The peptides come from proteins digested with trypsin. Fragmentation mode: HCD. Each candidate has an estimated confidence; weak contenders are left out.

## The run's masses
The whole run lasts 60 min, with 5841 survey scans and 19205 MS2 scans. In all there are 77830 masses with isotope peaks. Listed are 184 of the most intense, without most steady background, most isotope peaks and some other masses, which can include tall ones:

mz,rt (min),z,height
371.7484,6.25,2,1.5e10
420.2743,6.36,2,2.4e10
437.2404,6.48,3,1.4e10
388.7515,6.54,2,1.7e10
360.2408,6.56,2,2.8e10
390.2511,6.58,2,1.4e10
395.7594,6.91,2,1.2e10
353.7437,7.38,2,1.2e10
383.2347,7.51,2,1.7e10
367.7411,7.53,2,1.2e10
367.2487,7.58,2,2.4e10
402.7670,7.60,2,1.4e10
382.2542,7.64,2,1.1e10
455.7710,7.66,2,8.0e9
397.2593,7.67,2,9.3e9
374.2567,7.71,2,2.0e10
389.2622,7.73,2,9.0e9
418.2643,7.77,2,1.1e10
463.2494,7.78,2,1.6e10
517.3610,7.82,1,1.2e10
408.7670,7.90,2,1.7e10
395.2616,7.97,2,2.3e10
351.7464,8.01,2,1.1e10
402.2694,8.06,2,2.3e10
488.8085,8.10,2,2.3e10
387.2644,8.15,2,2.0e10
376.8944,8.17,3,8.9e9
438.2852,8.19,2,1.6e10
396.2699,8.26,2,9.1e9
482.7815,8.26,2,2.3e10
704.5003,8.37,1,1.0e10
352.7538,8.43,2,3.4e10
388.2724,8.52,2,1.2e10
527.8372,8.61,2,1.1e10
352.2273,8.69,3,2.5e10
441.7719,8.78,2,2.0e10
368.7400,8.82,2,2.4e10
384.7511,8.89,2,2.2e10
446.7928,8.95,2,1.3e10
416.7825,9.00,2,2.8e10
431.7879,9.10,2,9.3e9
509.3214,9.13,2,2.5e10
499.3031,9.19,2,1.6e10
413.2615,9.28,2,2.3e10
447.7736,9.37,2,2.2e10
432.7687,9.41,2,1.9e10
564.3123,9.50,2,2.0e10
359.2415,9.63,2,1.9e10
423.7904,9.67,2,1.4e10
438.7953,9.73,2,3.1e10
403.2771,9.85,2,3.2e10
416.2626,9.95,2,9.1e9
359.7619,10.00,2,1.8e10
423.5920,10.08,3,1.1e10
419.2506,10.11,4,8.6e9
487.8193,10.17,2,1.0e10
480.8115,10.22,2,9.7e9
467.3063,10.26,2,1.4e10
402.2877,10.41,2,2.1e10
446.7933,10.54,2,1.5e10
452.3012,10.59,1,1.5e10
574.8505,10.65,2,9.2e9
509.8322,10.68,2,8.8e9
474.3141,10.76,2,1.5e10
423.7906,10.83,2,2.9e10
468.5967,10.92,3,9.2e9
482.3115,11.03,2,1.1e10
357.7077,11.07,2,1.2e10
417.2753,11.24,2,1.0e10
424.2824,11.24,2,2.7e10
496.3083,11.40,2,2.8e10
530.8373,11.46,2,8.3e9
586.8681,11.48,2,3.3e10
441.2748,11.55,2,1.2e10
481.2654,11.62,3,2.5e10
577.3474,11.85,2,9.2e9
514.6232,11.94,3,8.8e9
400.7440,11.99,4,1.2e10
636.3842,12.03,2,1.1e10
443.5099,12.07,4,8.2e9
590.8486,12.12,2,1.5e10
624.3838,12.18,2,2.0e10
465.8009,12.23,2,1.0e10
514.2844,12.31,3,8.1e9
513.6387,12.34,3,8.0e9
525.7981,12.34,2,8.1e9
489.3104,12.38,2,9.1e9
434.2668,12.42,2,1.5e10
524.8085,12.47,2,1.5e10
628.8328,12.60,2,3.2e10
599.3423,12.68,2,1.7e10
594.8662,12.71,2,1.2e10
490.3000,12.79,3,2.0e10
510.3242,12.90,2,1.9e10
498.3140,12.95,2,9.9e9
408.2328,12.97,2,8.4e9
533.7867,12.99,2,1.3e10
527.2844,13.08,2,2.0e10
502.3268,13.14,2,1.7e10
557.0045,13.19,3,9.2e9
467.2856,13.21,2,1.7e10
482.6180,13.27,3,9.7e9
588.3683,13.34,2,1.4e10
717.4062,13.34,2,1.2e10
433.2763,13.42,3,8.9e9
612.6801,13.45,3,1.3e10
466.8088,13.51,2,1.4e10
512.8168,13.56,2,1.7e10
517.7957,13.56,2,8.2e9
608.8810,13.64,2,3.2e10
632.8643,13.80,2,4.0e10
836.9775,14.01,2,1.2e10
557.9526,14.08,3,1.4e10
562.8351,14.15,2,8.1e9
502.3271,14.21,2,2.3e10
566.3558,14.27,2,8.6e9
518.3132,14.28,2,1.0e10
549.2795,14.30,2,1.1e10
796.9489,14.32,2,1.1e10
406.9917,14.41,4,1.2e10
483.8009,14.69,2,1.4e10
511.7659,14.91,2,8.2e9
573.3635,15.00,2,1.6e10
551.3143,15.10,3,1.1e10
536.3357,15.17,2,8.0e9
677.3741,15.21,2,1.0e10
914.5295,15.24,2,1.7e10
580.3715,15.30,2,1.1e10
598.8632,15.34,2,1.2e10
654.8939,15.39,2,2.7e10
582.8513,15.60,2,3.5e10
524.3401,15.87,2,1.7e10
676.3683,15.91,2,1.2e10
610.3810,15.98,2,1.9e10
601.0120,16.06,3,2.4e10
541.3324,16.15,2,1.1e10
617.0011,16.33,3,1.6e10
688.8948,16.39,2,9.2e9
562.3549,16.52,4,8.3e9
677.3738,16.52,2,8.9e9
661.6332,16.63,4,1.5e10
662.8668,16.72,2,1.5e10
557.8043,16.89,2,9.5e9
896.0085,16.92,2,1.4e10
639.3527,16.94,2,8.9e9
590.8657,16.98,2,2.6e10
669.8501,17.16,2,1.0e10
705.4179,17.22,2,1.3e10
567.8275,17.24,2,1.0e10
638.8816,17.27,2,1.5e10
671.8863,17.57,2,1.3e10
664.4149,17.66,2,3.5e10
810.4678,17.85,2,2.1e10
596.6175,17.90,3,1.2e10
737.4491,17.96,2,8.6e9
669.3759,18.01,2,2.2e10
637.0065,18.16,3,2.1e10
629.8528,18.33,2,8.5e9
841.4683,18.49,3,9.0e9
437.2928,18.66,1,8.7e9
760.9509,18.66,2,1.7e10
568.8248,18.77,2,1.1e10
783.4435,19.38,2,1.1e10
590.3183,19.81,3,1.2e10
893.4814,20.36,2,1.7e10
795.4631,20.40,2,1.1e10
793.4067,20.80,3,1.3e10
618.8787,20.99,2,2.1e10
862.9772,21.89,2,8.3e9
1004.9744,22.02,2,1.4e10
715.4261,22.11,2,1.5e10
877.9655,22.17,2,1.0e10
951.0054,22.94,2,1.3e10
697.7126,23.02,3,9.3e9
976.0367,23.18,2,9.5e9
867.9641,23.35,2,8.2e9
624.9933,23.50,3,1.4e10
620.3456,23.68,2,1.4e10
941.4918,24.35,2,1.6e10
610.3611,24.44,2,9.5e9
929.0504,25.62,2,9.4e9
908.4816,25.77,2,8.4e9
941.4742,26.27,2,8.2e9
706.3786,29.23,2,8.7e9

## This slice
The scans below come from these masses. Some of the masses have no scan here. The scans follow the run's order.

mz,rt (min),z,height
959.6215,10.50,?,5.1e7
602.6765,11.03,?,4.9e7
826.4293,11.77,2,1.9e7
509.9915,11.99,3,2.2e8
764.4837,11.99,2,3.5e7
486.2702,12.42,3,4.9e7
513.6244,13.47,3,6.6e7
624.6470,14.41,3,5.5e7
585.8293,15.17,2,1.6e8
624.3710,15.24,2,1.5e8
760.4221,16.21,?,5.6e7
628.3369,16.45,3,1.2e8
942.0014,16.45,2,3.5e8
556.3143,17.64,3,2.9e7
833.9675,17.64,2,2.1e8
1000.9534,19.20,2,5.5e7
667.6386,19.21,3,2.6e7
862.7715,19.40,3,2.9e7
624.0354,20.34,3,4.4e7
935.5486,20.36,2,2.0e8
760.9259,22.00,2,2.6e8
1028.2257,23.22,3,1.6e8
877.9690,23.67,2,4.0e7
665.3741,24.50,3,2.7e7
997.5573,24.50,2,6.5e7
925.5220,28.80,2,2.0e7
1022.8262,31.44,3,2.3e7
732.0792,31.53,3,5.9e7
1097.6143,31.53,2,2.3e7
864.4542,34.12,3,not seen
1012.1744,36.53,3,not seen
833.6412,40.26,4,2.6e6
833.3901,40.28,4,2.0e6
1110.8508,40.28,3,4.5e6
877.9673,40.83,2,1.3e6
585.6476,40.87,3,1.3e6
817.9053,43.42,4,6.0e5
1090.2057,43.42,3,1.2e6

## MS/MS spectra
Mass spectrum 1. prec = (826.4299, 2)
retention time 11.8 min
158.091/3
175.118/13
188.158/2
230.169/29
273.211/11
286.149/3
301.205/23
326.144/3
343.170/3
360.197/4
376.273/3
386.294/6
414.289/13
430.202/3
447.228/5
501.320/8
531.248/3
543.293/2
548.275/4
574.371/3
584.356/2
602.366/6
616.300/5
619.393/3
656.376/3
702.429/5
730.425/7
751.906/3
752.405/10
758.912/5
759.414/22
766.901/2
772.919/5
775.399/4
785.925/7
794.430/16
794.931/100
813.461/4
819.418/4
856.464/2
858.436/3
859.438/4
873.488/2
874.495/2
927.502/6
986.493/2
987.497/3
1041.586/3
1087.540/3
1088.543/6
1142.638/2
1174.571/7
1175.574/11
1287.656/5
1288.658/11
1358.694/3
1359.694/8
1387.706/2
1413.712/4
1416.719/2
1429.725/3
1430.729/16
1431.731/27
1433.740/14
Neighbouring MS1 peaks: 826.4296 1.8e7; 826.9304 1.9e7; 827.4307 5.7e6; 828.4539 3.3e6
Annotation:
175.118	y1
360.197	y3
447.228	y4
548.275	y5
775.399	y7
301.205	b1
414.289	b2
501.320	b3
602.366	b4
730.425	b5
158.091	y1-NH3
286.149	y2-NH3
343.170	y3-NH3
430.202	y4-NH3
531.248	y5-NH3
858.436	y8-CH4SO
986.493	y9-CH4SO
1087.540	y10-CH4SO
1174.571	y11-CH4SO
1287.656	y12-CH4SO
584.356	b4-H2O
813.461	b6-CH4SO
927.502	b7-CH4SO
273.211	a1
386.294	a2
574.371	a4
702.429	a5
794.430	precursor-CH4SO++
230.169	tag ion
859.438	y8-CH4SO M+1
Sequence: [TMT6plex]-ALSTQM[Oxidation]NITSGQR
Estimated probability: 0.99

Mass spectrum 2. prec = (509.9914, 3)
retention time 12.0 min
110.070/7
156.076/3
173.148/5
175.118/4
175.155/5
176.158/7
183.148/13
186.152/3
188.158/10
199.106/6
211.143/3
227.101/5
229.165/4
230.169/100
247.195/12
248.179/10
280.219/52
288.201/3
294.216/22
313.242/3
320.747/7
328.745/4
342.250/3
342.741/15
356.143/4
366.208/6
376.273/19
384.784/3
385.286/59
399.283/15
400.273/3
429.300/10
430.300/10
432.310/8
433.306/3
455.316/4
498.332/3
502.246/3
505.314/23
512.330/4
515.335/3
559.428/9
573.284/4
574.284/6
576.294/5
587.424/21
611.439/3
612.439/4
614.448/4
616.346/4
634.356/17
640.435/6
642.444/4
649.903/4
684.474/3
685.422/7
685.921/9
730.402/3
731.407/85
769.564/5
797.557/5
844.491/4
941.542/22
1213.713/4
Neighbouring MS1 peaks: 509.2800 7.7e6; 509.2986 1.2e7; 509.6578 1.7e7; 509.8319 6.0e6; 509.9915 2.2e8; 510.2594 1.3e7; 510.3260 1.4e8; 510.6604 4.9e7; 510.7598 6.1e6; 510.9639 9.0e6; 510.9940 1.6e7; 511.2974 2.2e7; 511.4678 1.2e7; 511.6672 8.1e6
Annotation:
376.273	y1
505.314	y2
634.356	y3
731.407	y4
366.208	y4++
844.491	y5
941.542	y6
587.424	b1
294.216	b1++
684.474	b2
342.741	b2++
797.557	b3
399.283	b3++
512.330	b5++
616.346	y3-H2O
559.428	a1
769.564	a3
356.143	int. PEE
230.169	tag ion
Sequence: [TMT6plex]-K[TMT6plex]PIPEEK[TMT6plex]
Estimated probability: 0.99

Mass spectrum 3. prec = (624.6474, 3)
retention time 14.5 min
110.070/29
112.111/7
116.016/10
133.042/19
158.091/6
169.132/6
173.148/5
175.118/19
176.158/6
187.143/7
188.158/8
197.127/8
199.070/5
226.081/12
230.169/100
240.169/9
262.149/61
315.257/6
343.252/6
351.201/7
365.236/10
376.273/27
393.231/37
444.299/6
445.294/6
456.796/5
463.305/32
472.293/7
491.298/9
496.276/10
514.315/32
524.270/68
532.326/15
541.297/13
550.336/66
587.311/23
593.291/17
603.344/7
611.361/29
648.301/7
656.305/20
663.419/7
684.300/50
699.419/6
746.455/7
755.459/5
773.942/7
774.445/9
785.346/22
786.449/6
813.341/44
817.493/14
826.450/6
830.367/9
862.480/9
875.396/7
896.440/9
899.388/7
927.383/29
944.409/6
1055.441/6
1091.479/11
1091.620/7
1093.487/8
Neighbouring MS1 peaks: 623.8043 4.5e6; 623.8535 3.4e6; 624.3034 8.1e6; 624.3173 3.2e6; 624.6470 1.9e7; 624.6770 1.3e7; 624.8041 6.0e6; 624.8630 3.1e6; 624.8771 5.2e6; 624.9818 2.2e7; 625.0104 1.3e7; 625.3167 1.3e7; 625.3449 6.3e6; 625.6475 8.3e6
Annotation:
376.273	y1
463.305	y2
550.336	y3
663.419	y4
746.455	y5
817.493	y6
393.231	b1
524.270	b2
684.300	b3
813.341	b4
927.383	b5
1055.441	b6
445.294	y2-H2O
532.326	y3-H2O
365.236	a1
496.276	a2
656.305	a3
785.346	a4
899.388	a5
169.132	int. T[Dehydrated]I-CO
197.127	int. T[Dehydrated]I
133.042	immonium C(cam)
230.169	tag ion
Sequence: [TMT6plex]-YMC[Carbamidomethyl]ENQAT[Dehydrated]ISSK[TMT6plex]
Estimated probability: 0.90

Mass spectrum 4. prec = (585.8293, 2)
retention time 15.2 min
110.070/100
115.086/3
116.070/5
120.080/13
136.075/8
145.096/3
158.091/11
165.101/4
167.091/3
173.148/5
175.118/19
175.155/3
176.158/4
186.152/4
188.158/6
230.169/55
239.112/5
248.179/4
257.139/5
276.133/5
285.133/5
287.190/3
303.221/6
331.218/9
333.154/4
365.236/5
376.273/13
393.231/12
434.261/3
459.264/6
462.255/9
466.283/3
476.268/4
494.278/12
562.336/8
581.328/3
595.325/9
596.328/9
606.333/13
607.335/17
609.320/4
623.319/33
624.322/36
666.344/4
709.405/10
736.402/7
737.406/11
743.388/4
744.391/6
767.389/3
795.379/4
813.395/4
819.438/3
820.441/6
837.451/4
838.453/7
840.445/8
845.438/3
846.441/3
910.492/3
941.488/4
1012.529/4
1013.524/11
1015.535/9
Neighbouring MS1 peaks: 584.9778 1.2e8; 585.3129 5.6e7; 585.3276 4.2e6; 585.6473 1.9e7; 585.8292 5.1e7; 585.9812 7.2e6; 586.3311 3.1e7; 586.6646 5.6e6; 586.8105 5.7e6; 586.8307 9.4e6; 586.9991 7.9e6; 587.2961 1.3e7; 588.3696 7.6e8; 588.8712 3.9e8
Annotation: nothing assigned
Sequence: no reliable match

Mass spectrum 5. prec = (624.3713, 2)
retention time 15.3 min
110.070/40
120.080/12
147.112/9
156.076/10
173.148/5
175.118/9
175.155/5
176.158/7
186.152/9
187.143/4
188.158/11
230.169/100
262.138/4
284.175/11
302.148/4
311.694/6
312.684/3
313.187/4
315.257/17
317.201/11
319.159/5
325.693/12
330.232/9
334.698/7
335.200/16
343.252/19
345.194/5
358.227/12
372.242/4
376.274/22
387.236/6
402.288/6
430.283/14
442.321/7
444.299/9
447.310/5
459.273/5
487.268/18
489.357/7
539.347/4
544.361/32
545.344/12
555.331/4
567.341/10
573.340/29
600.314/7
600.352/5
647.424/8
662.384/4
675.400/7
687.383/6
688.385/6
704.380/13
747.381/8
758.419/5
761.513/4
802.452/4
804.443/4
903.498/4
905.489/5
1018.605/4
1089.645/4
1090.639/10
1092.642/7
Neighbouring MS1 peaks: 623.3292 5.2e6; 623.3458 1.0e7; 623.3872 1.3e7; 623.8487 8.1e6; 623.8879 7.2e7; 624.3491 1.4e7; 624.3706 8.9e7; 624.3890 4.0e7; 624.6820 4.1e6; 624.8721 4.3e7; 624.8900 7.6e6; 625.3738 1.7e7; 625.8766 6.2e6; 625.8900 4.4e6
Annotation:
376.274	y1
447.310	y2
544.361	y3
675.400	y4
804.443	y5
905.489	y6
343.252	b1
444.299	b2
573.340	b3
704.380	b4
430.283	y2-NH3
555.331	b3-H2O
315.257	a1
545.344	a3
230.169	tag ion
Sequence: [TMT6plex]-LTEMPAK[TMT6plex]
Estimated probability: 0.99

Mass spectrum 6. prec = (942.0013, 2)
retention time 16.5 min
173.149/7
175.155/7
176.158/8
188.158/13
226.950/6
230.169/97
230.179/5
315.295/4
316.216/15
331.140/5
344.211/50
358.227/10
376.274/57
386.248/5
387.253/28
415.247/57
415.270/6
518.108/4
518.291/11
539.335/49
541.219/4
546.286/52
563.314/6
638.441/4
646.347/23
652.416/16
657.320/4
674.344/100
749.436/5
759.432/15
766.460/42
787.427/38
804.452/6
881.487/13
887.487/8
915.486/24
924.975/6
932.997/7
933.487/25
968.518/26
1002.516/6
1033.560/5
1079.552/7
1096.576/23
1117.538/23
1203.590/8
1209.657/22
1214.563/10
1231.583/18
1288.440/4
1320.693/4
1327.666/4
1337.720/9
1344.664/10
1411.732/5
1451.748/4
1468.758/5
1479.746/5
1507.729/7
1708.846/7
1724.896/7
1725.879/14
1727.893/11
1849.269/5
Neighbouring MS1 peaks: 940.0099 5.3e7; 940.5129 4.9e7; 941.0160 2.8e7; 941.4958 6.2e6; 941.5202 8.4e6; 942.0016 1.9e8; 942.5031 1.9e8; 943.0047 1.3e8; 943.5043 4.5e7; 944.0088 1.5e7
Annotation:
376.274	y1
539.335	y2
652.416	y3
766.460	y4
881.487	y5
968.518	y6
1096.576	y7
1209.657	y8
1337.720	y9
1468.758	y10
344.211	b1
415.247	b2
546.286	b3
674.344	b4
787.427	b5
915.486	b6
1002.516	b7
1117.538	b8
1231.583	b9
1344.664	b10
1507.729	b11
749.436	y4-NH3
1079.552	y7-NH3
1320.693	y9-NH3
657.320	b4-NH3
1214.563	b9-NH3
316.216	a1
387.253	a2
518.291	a3
646.347	a4
759.432	a5
887.487	a6
1203.590	a9
932.997	precursor-H2O++
933.487	precursor-NH3++
331.140	int. AMQ
230.169	tag ion
Sequence: [TMT6plex]-NAMQIQSDNLYK[TMT6plex]
Estimated probability: 0.99

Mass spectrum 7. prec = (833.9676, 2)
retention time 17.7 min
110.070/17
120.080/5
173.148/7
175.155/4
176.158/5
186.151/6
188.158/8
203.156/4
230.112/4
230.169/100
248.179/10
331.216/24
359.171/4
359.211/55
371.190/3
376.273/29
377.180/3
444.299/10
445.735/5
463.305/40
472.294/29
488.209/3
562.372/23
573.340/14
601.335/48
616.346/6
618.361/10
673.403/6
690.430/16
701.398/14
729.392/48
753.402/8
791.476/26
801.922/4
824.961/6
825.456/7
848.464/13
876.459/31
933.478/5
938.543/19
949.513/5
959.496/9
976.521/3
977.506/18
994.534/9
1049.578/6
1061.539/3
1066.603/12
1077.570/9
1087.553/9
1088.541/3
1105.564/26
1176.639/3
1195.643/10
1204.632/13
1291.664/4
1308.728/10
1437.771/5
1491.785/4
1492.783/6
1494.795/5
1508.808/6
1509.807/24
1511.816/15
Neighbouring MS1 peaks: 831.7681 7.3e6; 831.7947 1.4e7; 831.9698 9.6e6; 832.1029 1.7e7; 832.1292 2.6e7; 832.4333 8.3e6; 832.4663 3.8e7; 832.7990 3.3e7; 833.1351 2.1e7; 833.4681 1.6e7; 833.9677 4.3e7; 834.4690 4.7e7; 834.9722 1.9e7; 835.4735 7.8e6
Annotation:
376.273	y1
463.305	y2
562.372	y3
690.430	y4
791.476	y5
938.543	y6
1066.603	y7
1195.643	y8
1308.728	y9
359.211	b1
472.294	b2
601.335	b3
729.392	b4
876.459	b5
977.506	b6
1105.564	b7
1204.632	b8
1291.664	b9
673.403	y4-NH3
1049.578	y7-NH3
959.496	b6-H2O
1087.553	b7-H2O
1088.541	b7-NH3
331.216	a1
444.299	a2
573.340	a3
701.398	a4
848.464	a5
949.513	a6
1077.570	a7
1176.639	a8
824.961	precursor-H2O++
825.456	precursor-NH3++
230.112	int. TQ
359.171	int. QFT-H2O
371.190	int. LEQ
377.180	int. QFT
120.080	immonium F
230.169	tag ion
Sequence: [TMT6plex]-ELEQFTQVSK[TMT6plex]
Estimated probability: 0.99

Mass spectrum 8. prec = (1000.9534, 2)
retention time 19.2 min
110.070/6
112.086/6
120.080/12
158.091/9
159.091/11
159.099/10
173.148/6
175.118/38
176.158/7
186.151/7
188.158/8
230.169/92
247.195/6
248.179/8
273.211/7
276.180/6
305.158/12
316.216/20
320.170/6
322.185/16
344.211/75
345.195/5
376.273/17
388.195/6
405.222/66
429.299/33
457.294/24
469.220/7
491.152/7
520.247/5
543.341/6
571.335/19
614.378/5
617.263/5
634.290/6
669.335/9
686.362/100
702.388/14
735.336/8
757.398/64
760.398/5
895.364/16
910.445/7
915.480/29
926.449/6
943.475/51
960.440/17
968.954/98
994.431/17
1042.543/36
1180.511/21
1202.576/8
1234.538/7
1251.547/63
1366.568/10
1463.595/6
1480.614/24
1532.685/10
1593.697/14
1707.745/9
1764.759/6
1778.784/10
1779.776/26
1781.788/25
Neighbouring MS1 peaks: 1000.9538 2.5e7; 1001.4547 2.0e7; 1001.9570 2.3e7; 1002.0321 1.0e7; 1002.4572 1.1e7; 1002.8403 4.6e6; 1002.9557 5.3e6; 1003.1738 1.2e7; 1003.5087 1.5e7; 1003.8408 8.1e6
Annotation:
175.118	y1
322.185	y2
469.220	y3
344.211	b1
457.294	b2
571.335	b3
686.362	b4
757.398	b5
943.475	b6
1042.543	b7
1202.576	b8
1532.685	b11
158.091	y1-NH3
305.158	y2-NH3
405.222	y3-CH4SO
520.247	y4-CH4SO
634.290	y5-CH4SO
735.336	y6-CH4SO
895.364	y7-CH4SO
994.431	y8-CH4SO
1180.511	y9-CH4SO
1251.547	y10-CH4SO
1366.568	y11-CH4SO
1480.614	y12-CH4SO
1593.697	y13-CH4SO
669.335	b4-NH3
926.449	b6-NH3
316.216	a1
429.299	a2
543.341	a3
915.480	a6
968.954	precursor-CH4SO++
491.152	int. C[Carbamidomethyl]TND
112.086	immonium R-NH3
120.080	immonium F
159.091	immonium W
230.169	tag ion
Sequence: [TMT6plex]-NINDAWVC[Carbamidomethyl]TNDM[Oxidation]FR
Estimated probability: 0.99

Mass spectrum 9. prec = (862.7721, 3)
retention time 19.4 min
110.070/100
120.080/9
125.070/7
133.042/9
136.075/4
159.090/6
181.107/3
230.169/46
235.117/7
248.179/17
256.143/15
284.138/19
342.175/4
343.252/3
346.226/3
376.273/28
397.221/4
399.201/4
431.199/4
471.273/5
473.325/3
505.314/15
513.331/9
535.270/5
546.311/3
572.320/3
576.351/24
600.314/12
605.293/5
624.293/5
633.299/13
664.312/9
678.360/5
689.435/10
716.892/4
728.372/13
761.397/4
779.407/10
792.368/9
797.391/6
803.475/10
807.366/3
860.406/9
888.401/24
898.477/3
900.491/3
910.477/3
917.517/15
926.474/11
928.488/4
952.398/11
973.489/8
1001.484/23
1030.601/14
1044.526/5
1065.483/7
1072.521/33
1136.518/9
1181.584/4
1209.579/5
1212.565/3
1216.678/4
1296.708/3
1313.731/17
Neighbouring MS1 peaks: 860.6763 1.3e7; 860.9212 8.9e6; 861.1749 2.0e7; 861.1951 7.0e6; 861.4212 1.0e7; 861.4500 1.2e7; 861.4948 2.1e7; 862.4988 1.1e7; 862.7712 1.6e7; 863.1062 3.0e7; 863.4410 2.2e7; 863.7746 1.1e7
Annotation:
376.273	y1
505.314	y2
576.351	y3
689.435	y4
803.475	y5
917.517	y6
1030.601	y7
1216.678	y8
1313.731	y9
535.270	b3
664.312	b4
792.368	b5
952.398	b6
1065.483	b7
1136.518	b8
900.491	y6-NH3
1296.708	y9-NH3
716.892	y10-H2O++
471.273	b3-CH4SO
600.314	b4-CH4SO
728.372	b5-CH4SO
888.401	b6-CH4SO
1001.484	b7-CH4SO
1072.521	b8-CH4SO
1209.579	b9-CH4SO
235.117	int. HP
256.143	int. PW-CO
284.138	int. PW
342.175	int. LNN
397.221	int. PWL
110.070	immonium H
133.042	immonium C(cam)
159.090	immonium W
230.169	tag ion
Sequence: [TMT6plex]-M[Oxidation]SAEQC[Carbamidomethyl]LAHPWLNNLAEK[TMT6plex]
Estimated probability: 0.99

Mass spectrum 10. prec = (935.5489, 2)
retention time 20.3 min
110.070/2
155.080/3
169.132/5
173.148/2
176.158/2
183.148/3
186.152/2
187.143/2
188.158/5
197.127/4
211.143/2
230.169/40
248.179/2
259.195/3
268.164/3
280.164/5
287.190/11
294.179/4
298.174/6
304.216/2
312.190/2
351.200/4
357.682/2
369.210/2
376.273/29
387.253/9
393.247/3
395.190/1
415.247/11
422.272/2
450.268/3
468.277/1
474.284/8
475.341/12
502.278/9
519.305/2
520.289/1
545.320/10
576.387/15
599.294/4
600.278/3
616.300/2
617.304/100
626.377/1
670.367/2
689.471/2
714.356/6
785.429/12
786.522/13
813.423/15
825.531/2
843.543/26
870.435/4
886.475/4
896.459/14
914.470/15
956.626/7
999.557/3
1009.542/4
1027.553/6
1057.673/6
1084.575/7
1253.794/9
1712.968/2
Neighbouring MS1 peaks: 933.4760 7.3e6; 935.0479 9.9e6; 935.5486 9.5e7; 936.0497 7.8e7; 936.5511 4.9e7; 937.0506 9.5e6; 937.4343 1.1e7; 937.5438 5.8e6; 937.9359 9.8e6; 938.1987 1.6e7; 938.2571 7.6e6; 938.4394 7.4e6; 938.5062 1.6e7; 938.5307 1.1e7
Annotation:
376.273	y1
475.341	y2
576.387	y3
689.471	y4
786.522	y5
843.543	y6
956.626	y7
1057.673	y8
1253.794	y10
287.190	b1
415.247	b2
502.278	b3
617.304	b4
714.356	b5
813.423	b6
914.470	b7
1027.553	b8
1084.575	b9
825.531	y6-H2O
599.294	b4-H2O
600.278	b4-NH3
896.459	b7-H2O
1009.542	b8-H2O
259.195	a1
387.253	a2
474.284	a3
785.429	a6
886.475	a7
999.557	a8
155.080	int. GP
169.132	int. PV-CO
183.148	int. PL-CO
197.127	int. PV
211.143	int. PL
268.164	int. IGP
280.164	int. PVT-H2O
294.179	int. PLT-H2O
298.174	int. PVT
312.190	int. PLT
369.210	int. TIGP
468.277	int. PVTIG
230.169	tag ion
Sequence: [TMT6plex]-GQSDPVTIGPLTVK[TMT6plex]
Estimated probability: 0.99

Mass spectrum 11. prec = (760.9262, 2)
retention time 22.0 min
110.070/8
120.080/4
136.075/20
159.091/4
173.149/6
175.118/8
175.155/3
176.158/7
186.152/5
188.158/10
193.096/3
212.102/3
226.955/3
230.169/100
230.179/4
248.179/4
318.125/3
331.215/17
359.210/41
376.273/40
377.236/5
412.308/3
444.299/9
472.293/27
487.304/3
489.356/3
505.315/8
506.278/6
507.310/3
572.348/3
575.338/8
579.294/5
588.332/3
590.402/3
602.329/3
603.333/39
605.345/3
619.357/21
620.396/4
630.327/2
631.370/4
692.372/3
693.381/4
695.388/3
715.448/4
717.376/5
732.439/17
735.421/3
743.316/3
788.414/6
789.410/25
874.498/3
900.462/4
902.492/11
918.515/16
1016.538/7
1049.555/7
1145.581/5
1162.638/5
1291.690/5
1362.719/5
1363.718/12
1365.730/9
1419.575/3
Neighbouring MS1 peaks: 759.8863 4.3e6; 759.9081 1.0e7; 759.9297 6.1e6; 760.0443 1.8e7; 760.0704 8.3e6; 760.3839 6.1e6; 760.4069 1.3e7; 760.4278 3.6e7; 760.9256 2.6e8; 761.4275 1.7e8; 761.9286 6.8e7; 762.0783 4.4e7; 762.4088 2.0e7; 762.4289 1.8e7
Annotation:
376.273	y1
505.315	y2
619.357	y3
732.439	y4
918.515	y5
1049.555	y6
1162.638	y7
359.210	b1
472.293	b2
603.333	b3
789.410	b4
902.492	b5
1016.538	b6
1145.581	b7
487.304	y2-H2O
602.329	y3-NH3
331.215	a1
444.299	a2
575.338	a3
874.498	a5
318.125	int. MW
159.091	immonium W
230.169	tag ion
Sequence: [TMT6plex]-ELMWLNEK[TMT6plex]
Estimated probability: 0.99

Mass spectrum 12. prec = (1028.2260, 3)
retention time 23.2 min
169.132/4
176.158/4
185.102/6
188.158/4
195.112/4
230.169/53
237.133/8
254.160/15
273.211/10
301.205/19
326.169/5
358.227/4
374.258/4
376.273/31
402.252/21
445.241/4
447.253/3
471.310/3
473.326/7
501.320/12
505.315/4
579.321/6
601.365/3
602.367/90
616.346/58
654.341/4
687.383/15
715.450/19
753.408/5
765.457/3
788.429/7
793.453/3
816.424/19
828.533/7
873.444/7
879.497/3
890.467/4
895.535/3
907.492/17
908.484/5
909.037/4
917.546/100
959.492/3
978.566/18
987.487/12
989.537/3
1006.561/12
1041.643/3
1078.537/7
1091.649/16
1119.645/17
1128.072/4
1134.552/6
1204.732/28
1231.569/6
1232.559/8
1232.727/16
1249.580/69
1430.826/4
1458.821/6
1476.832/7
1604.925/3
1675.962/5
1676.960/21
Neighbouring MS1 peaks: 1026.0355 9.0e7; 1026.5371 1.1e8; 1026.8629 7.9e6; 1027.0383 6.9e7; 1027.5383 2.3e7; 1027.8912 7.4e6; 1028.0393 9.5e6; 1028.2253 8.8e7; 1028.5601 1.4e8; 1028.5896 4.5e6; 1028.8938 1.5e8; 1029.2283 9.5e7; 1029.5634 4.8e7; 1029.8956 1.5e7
Annotation:
376.273	y1
505.315	y2
602.367	y3
715.450	y4
358.227	y4++
828.533	y5
1041.643	y7
917.546	y14++
301.205	b1
402.252	b2
501.320	b3
616.346	b4
687.383	b5
816.424	b6
873.444	b7
987.487	b8
1134.552	b9
1249.580	b10
1078.537	b18++
1128.072	b19++
909.037	y14-NH3++
1231.569	b10-H2O
1232.559	b10-NH3
273.211	a1
374.258	a2
473.326	a3
788.429	a6
959.492	a8
254.160	int. PR
326.169	int. PVE
579.321	int. PRPVE
654.341	int. PVETLN
230.169	tag ion
Sequence: [TMT6plex]-ATVDAEGNFDPRPVETLNVIIPEK[TMT6plex]
Estimated probability: 0.99

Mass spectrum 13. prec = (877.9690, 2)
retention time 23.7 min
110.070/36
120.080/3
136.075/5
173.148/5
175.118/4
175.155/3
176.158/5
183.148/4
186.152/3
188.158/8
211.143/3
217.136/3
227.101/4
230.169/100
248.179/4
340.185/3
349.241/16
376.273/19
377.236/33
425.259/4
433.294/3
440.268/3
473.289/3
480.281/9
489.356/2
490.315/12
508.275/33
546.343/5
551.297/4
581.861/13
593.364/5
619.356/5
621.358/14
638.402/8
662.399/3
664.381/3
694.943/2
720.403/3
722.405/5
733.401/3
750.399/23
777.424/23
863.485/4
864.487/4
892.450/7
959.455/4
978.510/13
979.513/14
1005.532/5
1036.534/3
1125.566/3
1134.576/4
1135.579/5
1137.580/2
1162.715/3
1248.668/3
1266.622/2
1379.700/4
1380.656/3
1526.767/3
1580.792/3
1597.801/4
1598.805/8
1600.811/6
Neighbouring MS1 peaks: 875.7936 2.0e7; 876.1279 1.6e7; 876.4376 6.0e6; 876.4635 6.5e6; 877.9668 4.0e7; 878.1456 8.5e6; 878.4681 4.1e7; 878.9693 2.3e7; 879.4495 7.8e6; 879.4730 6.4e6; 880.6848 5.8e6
Annotation:
376.273	y1
490.315	y2
619.356	y3
720.403	y4
777.424	y5
892.450	y6
1005.532	y7
1134.576	y8
377.236	b1
508.275	b2
621.358	b3
750.399	b4
863.485	b5
978.510	b6
473.289	y2-NH3
349.241	a1
480.281	a2
593.364	a3
722.405	a4
120.080	immonium F
230.169	tag ion
864.487	b5 M+1
979.513	b6 M+1
1135.579	y8 M+1
Sequence: [TMT6plex]-FMIELDGTENK[TMT6plex]
Estimated probability: 0.99

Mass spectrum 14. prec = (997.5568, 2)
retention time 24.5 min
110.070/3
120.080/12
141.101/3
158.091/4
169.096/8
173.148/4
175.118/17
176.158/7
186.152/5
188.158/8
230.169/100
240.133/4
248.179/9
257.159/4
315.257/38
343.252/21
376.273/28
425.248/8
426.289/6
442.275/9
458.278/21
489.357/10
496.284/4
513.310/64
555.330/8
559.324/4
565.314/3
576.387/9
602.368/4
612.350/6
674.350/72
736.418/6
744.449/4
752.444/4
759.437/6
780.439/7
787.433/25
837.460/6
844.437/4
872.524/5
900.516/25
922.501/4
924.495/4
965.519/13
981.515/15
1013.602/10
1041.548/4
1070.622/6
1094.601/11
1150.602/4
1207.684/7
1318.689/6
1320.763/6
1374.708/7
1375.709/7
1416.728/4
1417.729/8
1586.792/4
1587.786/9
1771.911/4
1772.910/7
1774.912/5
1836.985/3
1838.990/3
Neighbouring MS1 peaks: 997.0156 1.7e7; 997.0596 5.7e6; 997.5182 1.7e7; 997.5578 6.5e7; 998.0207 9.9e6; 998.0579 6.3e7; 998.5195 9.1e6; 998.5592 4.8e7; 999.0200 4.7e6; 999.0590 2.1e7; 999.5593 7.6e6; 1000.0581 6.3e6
Annotation:
376.273	y1
489.357	y2
576.387	y3
736.418	y4
837.460	y5
924.495	y6
981.515	y7
1094.601	y8
1207.684	y9
1320.763	y10
343.252	b1
458.278	b2
559.324	b3
674.350	b4
787.433	b5
900.516	b6
1013.602	b7
1070.622	b8
315.257	a1
759.437	a5
872.524	a6
230.169	tag ion
Sequence: [TMT6plex]-LDTDILLGSTC[Carbamidomethyl]SLK[TMT6plex]
Estimated probability: 0.99

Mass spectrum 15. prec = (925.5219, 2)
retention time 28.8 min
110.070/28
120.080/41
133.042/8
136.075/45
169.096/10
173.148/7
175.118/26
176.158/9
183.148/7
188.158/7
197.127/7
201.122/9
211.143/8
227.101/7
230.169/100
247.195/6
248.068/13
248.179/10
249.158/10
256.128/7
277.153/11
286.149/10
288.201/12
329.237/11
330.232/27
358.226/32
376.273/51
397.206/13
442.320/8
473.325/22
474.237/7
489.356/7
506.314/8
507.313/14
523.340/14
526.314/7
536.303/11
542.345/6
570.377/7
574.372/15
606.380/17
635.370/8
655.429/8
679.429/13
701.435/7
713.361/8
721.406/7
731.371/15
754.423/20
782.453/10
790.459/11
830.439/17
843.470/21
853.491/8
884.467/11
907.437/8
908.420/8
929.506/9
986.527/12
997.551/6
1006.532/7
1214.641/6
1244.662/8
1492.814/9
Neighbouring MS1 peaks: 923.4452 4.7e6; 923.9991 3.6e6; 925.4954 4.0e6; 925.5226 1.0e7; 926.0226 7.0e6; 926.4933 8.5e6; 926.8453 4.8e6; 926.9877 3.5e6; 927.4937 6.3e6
Annotation:
376.273	y1
507.313	y2
606.380	y3
721.406	y4
884.467	y5
997.551	y6
1492.814	y11
358.226	b1
526.314	b3
754.423	b5
853.491	b6
1244.662	b9
330.232	a1
397.206	int. PALD
136.075	immonium Y
230.169	tag ion
Sequence: [TMT6plex]-QPALDVLYDVMK[TMT6plex]
Estimated probability: 0.99

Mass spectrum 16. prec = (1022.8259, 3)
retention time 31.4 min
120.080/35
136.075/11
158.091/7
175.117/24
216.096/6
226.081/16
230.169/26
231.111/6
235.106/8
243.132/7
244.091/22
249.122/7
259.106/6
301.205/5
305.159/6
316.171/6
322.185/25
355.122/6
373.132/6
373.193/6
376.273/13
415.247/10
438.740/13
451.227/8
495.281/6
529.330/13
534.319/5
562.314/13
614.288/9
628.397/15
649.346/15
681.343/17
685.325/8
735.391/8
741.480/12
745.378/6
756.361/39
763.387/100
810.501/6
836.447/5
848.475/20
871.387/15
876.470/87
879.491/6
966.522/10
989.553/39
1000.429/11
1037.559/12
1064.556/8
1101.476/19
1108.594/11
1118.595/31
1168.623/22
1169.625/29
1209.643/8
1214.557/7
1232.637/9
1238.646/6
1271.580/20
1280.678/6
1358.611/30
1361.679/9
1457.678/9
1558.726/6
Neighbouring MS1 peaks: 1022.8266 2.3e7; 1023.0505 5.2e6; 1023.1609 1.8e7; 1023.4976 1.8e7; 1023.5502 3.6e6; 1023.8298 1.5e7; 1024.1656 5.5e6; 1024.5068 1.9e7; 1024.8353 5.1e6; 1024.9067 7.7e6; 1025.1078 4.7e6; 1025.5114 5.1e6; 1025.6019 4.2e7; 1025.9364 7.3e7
Annotation:
175.117	y1
322.185	y2
451.227	y3
614.288	y4
685.325	y5
756.361	y6
871.387	y7
1000.429	y8
1101.476	y9
1214.557	y10
1271.580	y11
1358.611	y12
1457.678	y13
1558.726	y14
301.205	b1
415.247	b2
562.314	b3
649.346	b4
763.387	b5
876.470	b6
989.553	b7
1118.595	b8
1232.637	b9
1361.679	b10
158.091	y1-NH3
305.159	y2-NH3
745.378	b5-H2O
534.319	a3
735.391	a5
848.475	a6
216.096	int. EN-CO
226.081	int. EN-H2O
231.111	int. FT-H2O
235.106	int. FS
243.132	int. LE
244.091	int. EN
249.122	int. FT
355.122	int. ENE-H2O
373.132	int. ENE
120.080	immonium F
136.075	immonium Y
230.169	tag ion
Sequence: [TMT6plex]-ANFSNILENEFTVSGLTEDAAYEFR
Estimated probability: 0.99

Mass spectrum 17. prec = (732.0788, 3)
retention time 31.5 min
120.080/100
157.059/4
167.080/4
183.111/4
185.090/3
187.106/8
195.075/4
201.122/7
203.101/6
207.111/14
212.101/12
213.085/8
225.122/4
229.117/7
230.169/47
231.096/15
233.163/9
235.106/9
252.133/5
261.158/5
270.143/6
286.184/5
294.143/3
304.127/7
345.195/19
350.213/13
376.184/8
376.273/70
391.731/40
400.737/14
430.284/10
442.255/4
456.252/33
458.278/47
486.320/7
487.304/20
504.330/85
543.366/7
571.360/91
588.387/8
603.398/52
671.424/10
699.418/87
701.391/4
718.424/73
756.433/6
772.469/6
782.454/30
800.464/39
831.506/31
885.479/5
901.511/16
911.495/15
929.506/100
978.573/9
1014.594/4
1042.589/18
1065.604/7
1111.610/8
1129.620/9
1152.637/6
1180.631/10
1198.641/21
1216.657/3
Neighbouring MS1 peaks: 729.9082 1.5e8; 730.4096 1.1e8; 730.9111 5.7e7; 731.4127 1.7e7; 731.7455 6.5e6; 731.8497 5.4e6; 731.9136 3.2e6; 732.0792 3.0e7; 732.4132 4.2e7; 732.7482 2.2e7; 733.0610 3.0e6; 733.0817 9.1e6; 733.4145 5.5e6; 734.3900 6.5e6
Annotation:
376.273	y1
504.330	y2
603.398	y3
718.424	y4
831.506	y5
978.573	y6
1065.604	y7
1152.637	y8
345.195	b1
458.278	b2
571.360	b3
699.418	b4
800.464	b5
929.506	b6
1042.589	b7
1129.620	b8
1216.657	b9
486.320	y2-H2O
487.304	y2-NH3
701.391	y4-NH3
782.454	b5-H2O
911.495	b6-H2O
1111.610	b8-H2O
1198.641	b9-H2O
430.284	a2
543.366	a3
671.424	a4
772.469	a5
901.511	a6
1014.594	a7
183.111	int. LS-H2O
201.122	int. LS
203.101	int. TE-CO
207.111	int. SF-CO
213.085	int. TE-H2O
229.117	int. LD
231.096	int. TE
233.163	int. FL-CO
235.106	int. SF
261.158	int. FL
376.184	int. FLD
120.080	immonium F
230.169	tag ion
Sequence: [TMT6plex]-DLLQTELSSFLDVQK[TMT6plex]
Estimated probability: 0.99

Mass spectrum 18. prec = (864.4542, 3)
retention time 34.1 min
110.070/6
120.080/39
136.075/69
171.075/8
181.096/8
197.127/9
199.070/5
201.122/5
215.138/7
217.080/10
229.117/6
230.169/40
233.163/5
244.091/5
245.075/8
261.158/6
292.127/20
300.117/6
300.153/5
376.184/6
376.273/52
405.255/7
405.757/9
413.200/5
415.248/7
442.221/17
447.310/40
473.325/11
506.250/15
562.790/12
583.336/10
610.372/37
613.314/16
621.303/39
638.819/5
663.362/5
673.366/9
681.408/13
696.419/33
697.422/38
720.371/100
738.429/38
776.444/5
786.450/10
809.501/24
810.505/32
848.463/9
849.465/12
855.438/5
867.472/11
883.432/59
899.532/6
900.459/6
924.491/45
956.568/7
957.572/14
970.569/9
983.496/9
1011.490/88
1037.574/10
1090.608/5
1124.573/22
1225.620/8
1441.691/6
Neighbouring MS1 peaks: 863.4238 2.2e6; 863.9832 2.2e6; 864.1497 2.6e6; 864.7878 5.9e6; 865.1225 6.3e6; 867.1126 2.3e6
Annotation:
376.273	y1
447.310	y2
610.372	y3
681.408	y4
738.429	y5
867.472	y6
924.491	y7
1037.574	y8
621.303	b3
720.371	b4
883.432	b5
1011.490	b6
1124.573	b7
1225.620	b8
1441.691	b10
849.465	y6-H2O
855.438	a5
983.496	a6
197.127	int. LT-H2O
199.070	int. SE-H2O
215.138	int. LT
217.080	int. SE
244.091	int. GEG
245.075	int. ED
292.127	int. YQ
300.153	int. LGE
120.080	immonium F
136.075	immonium Y
230.169	tag ion
Sequence: [TMT6plex]-FEDVYQLTSELLGEGAYAK[TMT6plex]
Estimated probability: 0.99
Probable co-eluting peptide: [TMT6plex]-SLQDIIAILGM[Oxidation]DELSEEDK[TMT6plex], 3+, precursor 865.12. Ions: b4 673.366, b5 786.450, b6 899.532, b7 970.569

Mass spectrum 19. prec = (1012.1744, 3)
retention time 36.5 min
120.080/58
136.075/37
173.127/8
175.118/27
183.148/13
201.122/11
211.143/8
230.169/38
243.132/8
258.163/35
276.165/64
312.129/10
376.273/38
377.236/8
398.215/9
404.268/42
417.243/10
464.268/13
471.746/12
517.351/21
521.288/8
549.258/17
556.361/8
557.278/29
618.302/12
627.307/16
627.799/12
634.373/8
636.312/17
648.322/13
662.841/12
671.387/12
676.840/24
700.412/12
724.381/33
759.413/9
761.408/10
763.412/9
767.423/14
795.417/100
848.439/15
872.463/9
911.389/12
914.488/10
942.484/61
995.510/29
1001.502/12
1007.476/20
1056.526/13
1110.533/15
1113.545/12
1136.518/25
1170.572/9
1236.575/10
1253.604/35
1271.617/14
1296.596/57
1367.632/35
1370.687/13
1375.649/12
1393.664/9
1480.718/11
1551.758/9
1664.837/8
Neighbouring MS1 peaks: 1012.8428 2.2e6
Annotation:
175.118	y1
276.165	y2
549.258	y5
648.322	y6
761.408	y7
848.439	y8
995.510	y9
1110.533	y10
1296.596	y12
1367.632	y13
1480.718	y14
1551.758	y15
1664.837	y16
377.236	b1
464.268	b2
724.381	b4
795.417	b5
942.484	b6
1056.526	b7
1113.545	b8
1170.572	b9
1271.617	b10
1370.687	b11
1253.604	b10-H2O
767.423	a5
914.488	a6
173.127	int. TV-CO
201.122	int. TV
120.080	immonium F
136.075	immonium Y
230.169	tag ion
Sequence: [TMT6plex]-FSPYAFNGGTVLAIAGEDFSIVASDTR
Estimated probability: 0.99

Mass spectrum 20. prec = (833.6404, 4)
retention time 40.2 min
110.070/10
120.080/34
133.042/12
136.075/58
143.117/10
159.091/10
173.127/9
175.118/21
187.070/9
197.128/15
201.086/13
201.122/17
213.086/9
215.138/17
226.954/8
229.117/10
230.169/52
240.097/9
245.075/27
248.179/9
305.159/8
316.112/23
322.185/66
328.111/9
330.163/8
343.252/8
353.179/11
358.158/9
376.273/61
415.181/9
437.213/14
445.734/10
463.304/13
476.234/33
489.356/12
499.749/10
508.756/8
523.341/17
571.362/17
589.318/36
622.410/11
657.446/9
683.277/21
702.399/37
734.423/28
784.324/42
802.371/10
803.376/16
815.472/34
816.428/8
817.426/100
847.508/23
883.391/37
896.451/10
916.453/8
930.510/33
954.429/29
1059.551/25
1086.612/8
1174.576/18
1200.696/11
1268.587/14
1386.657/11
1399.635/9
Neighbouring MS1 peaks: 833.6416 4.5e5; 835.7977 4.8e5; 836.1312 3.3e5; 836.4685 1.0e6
Annotation:
175.118	y1
322.185	y2
437.213	y3
683.277	y5
784.324	y6
883.391	y7
954.429	y8
1268.587	y11
1399.635	y12
476.234	b2
589.318	b3
702.399	b4
817.426	b5
930.510	b6
1059.551	b7
1174.576	b8
305.159	y2-NH3
1386.657	b10-H2O
173.127	int. SL-CO
187.070	int. DA
197.128	int. TI-H2O
201.086	int. AE
201.122	int. SL
215.138	int. TI
229.117	int. DL
245.075	int. ED
316.112	int. DAE
330.163	int. TID
358.158	int. DLE
415.181	int. DAEV
120.080	immonium F
230.169	tag ion
Sequence: [TMT6plex]-MDLIDLEDETIDAEVMNSLAVTMDDFR selected as M+1
Estimated probability: 0.99

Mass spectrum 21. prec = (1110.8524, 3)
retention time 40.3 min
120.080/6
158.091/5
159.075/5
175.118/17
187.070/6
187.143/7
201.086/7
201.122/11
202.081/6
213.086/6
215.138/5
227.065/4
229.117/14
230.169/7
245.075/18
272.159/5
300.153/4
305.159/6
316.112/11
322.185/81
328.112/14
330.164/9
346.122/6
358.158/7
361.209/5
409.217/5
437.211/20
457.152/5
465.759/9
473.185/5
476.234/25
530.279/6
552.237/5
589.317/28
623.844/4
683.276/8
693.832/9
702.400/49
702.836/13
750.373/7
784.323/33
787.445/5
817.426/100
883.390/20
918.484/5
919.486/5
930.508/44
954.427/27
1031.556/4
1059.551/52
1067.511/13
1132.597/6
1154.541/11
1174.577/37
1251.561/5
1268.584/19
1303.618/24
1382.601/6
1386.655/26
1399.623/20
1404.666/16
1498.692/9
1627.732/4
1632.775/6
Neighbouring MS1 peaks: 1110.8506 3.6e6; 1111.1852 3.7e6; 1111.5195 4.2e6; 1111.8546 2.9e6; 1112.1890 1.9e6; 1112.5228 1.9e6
Annotation:
175.118	y1
322.185	y2
437.211	y3
552.237	y4
683.276	y5
784.323	y6
883.390	y7
954.427	y8
1067.511	y9
1154.541	y10
1268.584	y11
1399.623	y12
1498.692	y13
1627.732	y14
361.209	b1
476.234	b2
589.317	b3
702.400	b4
817.426	b5
930.508	b6
1059.551	b7
1174.577	b8
1303.618	b9
1404.666	b10
1632.775	b12
158.091	y1-NH3
305.159	y2-NH3
1251.561	y11-NH3
1382.601	y12-NH3
1386.655	b10-H2O
1031.556	a7
159.075	int. DA-CO
187.070	int. DA
187.143	int. TI-CO
201.086	int. AE
201.122	int. SL
202.081	int. NS
215.138	int. TI
227.065	int. ED-H2O
229.117	int. DL
245.075	int. ED
272.159	int. SLA
300.153	int. IDA
316.112	int. DAE
328.112	int. DET-H2O
330.164	int. TID
346.122	int. DET
358.158	int. DLE
473.185	int. DLED
120.080	immonium F
230.169	tag ion
Sequence: [TMT6plex]-MDLIDLEDETIDAEVMNSLAVTMDDFR
Estimated probability: 0.99

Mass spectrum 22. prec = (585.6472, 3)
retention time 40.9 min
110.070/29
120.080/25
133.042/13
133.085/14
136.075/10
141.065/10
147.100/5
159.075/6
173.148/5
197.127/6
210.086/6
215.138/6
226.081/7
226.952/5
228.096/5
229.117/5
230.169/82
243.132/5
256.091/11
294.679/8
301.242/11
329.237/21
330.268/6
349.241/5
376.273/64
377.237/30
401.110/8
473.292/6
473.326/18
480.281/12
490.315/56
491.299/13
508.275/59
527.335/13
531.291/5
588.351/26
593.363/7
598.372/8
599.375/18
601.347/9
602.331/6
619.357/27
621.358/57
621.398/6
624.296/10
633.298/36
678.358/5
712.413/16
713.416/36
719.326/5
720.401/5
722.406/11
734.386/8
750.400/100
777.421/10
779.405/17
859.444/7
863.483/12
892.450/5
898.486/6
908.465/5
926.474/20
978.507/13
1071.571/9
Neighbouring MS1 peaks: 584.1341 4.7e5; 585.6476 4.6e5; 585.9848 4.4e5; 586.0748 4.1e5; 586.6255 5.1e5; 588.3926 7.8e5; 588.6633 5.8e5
Same neutral mass as scan 13, in a different charge state, but 17 min later. Shared peaks include scan 13's b5, b6, y1, y2, y3, y4, y5 and y6.
Annotation:
376.273	y1
490.315	y2
619.357	y3
720.401	y4
777.421	y5
892.450	y6
377.237	b1
508.275	b2
621.358	b3
750.400	b4
863.483	b5
978.507	b6
473.292	y2-NH3
601.347	y3-H2O
602.331	y3-NH3
349.241	a1
480.281	a2
593.363	a3
722.406	a4
141.065	int. GT-H2O
159.075	int. GT
215.138	int. IE-CO
229.117	int. LD
243.132	int. IE
120.080	immonium F
230.169	tag ion
Sequence: [TMT6plex]-FMIELDGTENK[TMT6plex]
Estimated probability: 0.99

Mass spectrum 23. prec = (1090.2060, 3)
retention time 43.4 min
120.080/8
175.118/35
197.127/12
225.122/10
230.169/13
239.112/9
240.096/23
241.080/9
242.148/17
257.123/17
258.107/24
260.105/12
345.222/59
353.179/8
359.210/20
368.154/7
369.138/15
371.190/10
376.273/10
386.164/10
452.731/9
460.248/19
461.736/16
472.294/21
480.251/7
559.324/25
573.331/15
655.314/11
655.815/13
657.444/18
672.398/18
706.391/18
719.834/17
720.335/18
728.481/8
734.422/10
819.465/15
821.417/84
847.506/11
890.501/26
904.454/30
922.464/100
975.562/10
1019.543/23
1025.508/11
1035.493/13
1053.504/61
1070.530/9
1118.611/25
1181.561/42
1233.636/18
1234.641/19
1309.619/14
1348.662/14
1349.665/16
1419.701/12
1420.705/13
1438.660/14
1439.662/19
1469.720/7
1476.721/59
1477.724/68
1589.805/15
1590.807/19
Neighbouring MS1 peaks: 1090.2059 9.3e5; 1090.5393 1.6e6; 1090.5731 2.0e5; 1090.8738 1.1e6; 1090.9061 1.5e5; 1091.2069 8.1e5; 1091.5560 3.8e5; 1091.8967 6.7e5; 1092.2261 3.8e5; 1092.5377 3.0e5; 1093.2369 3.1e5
Annotation:
175.118	y1
345.222	y3
460.248	y4
573.331	y5
672.398	y6
819.465	y7
890.501	y8
1019.543	y9
1118.611	y10
1233.636	y11
1348.662	y12
1419.701	y13
1476.721	y14
1589.805	y15
359.210	b1
472.294	b2
559.324	b3
706.391	b4
821.417	b5
922.464	b6
1053.504	b7
1181.561	b8
1309.619	b9
1438.660	b10
904.454	b6-H2O
1035.493	b7-H2O
1025.508	a7
240.096	int. QE-H2O
242.148	int. LQ
257.123	int. QQ
258.107	int. QE
260.105	int. MQ
353.179	int. QEL-H2O
368.154	int. QQE-H2O
371.190	int. QEL
386.164	int. QQE
120.080	immonium F
230.169	tag ion
1234.641	y11 M+1
1349.665	y12 M+1
1420.705	y13 M+1
1439.662	b10 M+1
1477.724	y14 M+1
1590.807	y15 M+1
Sequence: [TMT6plex]-EISFDTMQQELQIGADDVEAFVIDAVR
Estimated probability: 0.99

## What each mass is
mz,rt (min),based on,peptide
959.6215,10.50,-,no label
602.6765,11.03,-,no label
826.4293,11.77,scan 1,[TMT6plex]-ALSTQM[Oxidation]NITSGQR
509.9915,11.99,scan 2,[TMT6plex]-K[TMT6plex]PIPEEK[TMT6plex]
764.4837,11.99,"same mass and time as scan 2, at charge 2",[TMT6plex]-K[TMT6plex]PIPEEK[TMT6plex]
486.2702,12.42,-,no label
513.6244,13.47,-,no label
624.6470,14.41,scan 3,[TMT6plex]-YMC[Carbamidomethyl]ENQAT[Dehydrated]ISSK[TMT6plex]
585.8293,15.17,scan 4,no label
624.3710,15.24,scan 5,[TMT6plex]-LTEMPAK[TMT6plex]
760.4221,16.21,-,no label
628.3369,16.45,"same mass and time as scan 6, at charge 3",[TMT6plex]-NAMQIQSDNLYK[TMT6plex]
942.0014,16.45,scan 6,[TMT6plex]-NAMQIQSDNLYK[TMT6plex]
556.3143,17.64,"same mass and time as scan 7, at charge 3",[TMT6plex]-ELEQFTQVSK[TMT6plex]
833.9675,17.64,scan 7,[TMT6plex]-ELEQFTQVSK[TMT6plex]
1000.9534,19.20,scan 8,[TMT6plex]-NINDAWVC[Carbamidomethyl]TNDM[Oxidation]FR
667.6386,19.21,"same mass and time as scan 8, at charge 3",[TMT6plex]-NINDAWVC[Carbamidomethyl]TNDM[Oxidation]FR
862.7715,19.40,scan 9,[TMT6plex]-M[Oxidation]SAEQC[Carbamidomethyl]LAHPWLNNLAEK[TMT6plex]
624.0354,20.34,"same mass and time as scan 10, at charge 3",[TMT6plex]-GQSDPVTIGPLTVK[TMT6plex]
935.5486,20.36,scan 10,[TMT6plex]-GQSDPVTIGPLTVK[TMT6plex]
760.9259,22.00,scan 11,[TMT6plex]-ELMWLNEK[TMT6plex]
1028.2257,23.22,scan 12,[TMT6plex]-ATVDAEGNFDPRPVETLNVIIPEK[TMT6plex]
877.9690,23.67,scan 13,[TMT6plex]-FMIELDGTENK[TMT6plex]
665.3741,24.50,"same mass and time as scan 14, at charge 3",[TMT6plex]-LDTDILLGSTC[Carbamidomethyl]SLK[TMT6plex]
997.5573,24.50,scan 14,[TMT6plex]-LDTDILLGSTC[Carbamidomethyl]SLK[TMT6plex]
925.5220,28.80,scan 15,[TMT6plex]-QPALDVLYDVMK[TMT6plex]
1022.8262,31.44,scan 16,[TMT6plex]-ANFSNILENEFTVSGLTEDAAYEFR
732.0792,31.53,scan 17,[TMT6plex]-DLLQTELSSFLDVQK[TMT6plex]
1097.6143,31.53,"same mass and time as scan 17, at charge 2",[TMT6plex]-DLLQTELSSFLDVQK[TMT6plex]
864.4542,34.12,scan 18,[TMT6plex]-FEDVYQLTSELLGEGAYAK[TMT6plex]
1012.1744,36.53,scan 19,[TMT6plex]-FSPYAFNGGTVLAIAGEDFSIVASDTR
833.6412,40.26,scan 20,[TMT6plex]-MDLIDLEDETIDAEVMNSLAVTMDDFR selected as M+1
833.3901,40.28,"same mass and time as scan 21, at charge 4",[TMT6plex]-MDLIDLEDETIDAEVMNSLAVTMDDFR
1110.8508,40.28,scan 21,[TMT6plex]-MDLIDLEDETIDAEVMNSLAVTMDDFR
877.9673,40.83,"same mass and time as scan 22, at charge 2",[TMT6plex]-FMIELDGTENK[TMT6plex]
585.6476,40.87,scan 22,[TMT6plex]-FMIELDGTENK[TMT6plex]
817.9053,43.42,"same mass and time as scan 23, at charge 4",[TMT6plex]-EISFDTMQQELQIGADDVEAFVIDAVR
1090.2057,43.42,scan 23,[TMT6plex]-EISFDTMQQELQIGADDVEAFVIDAVR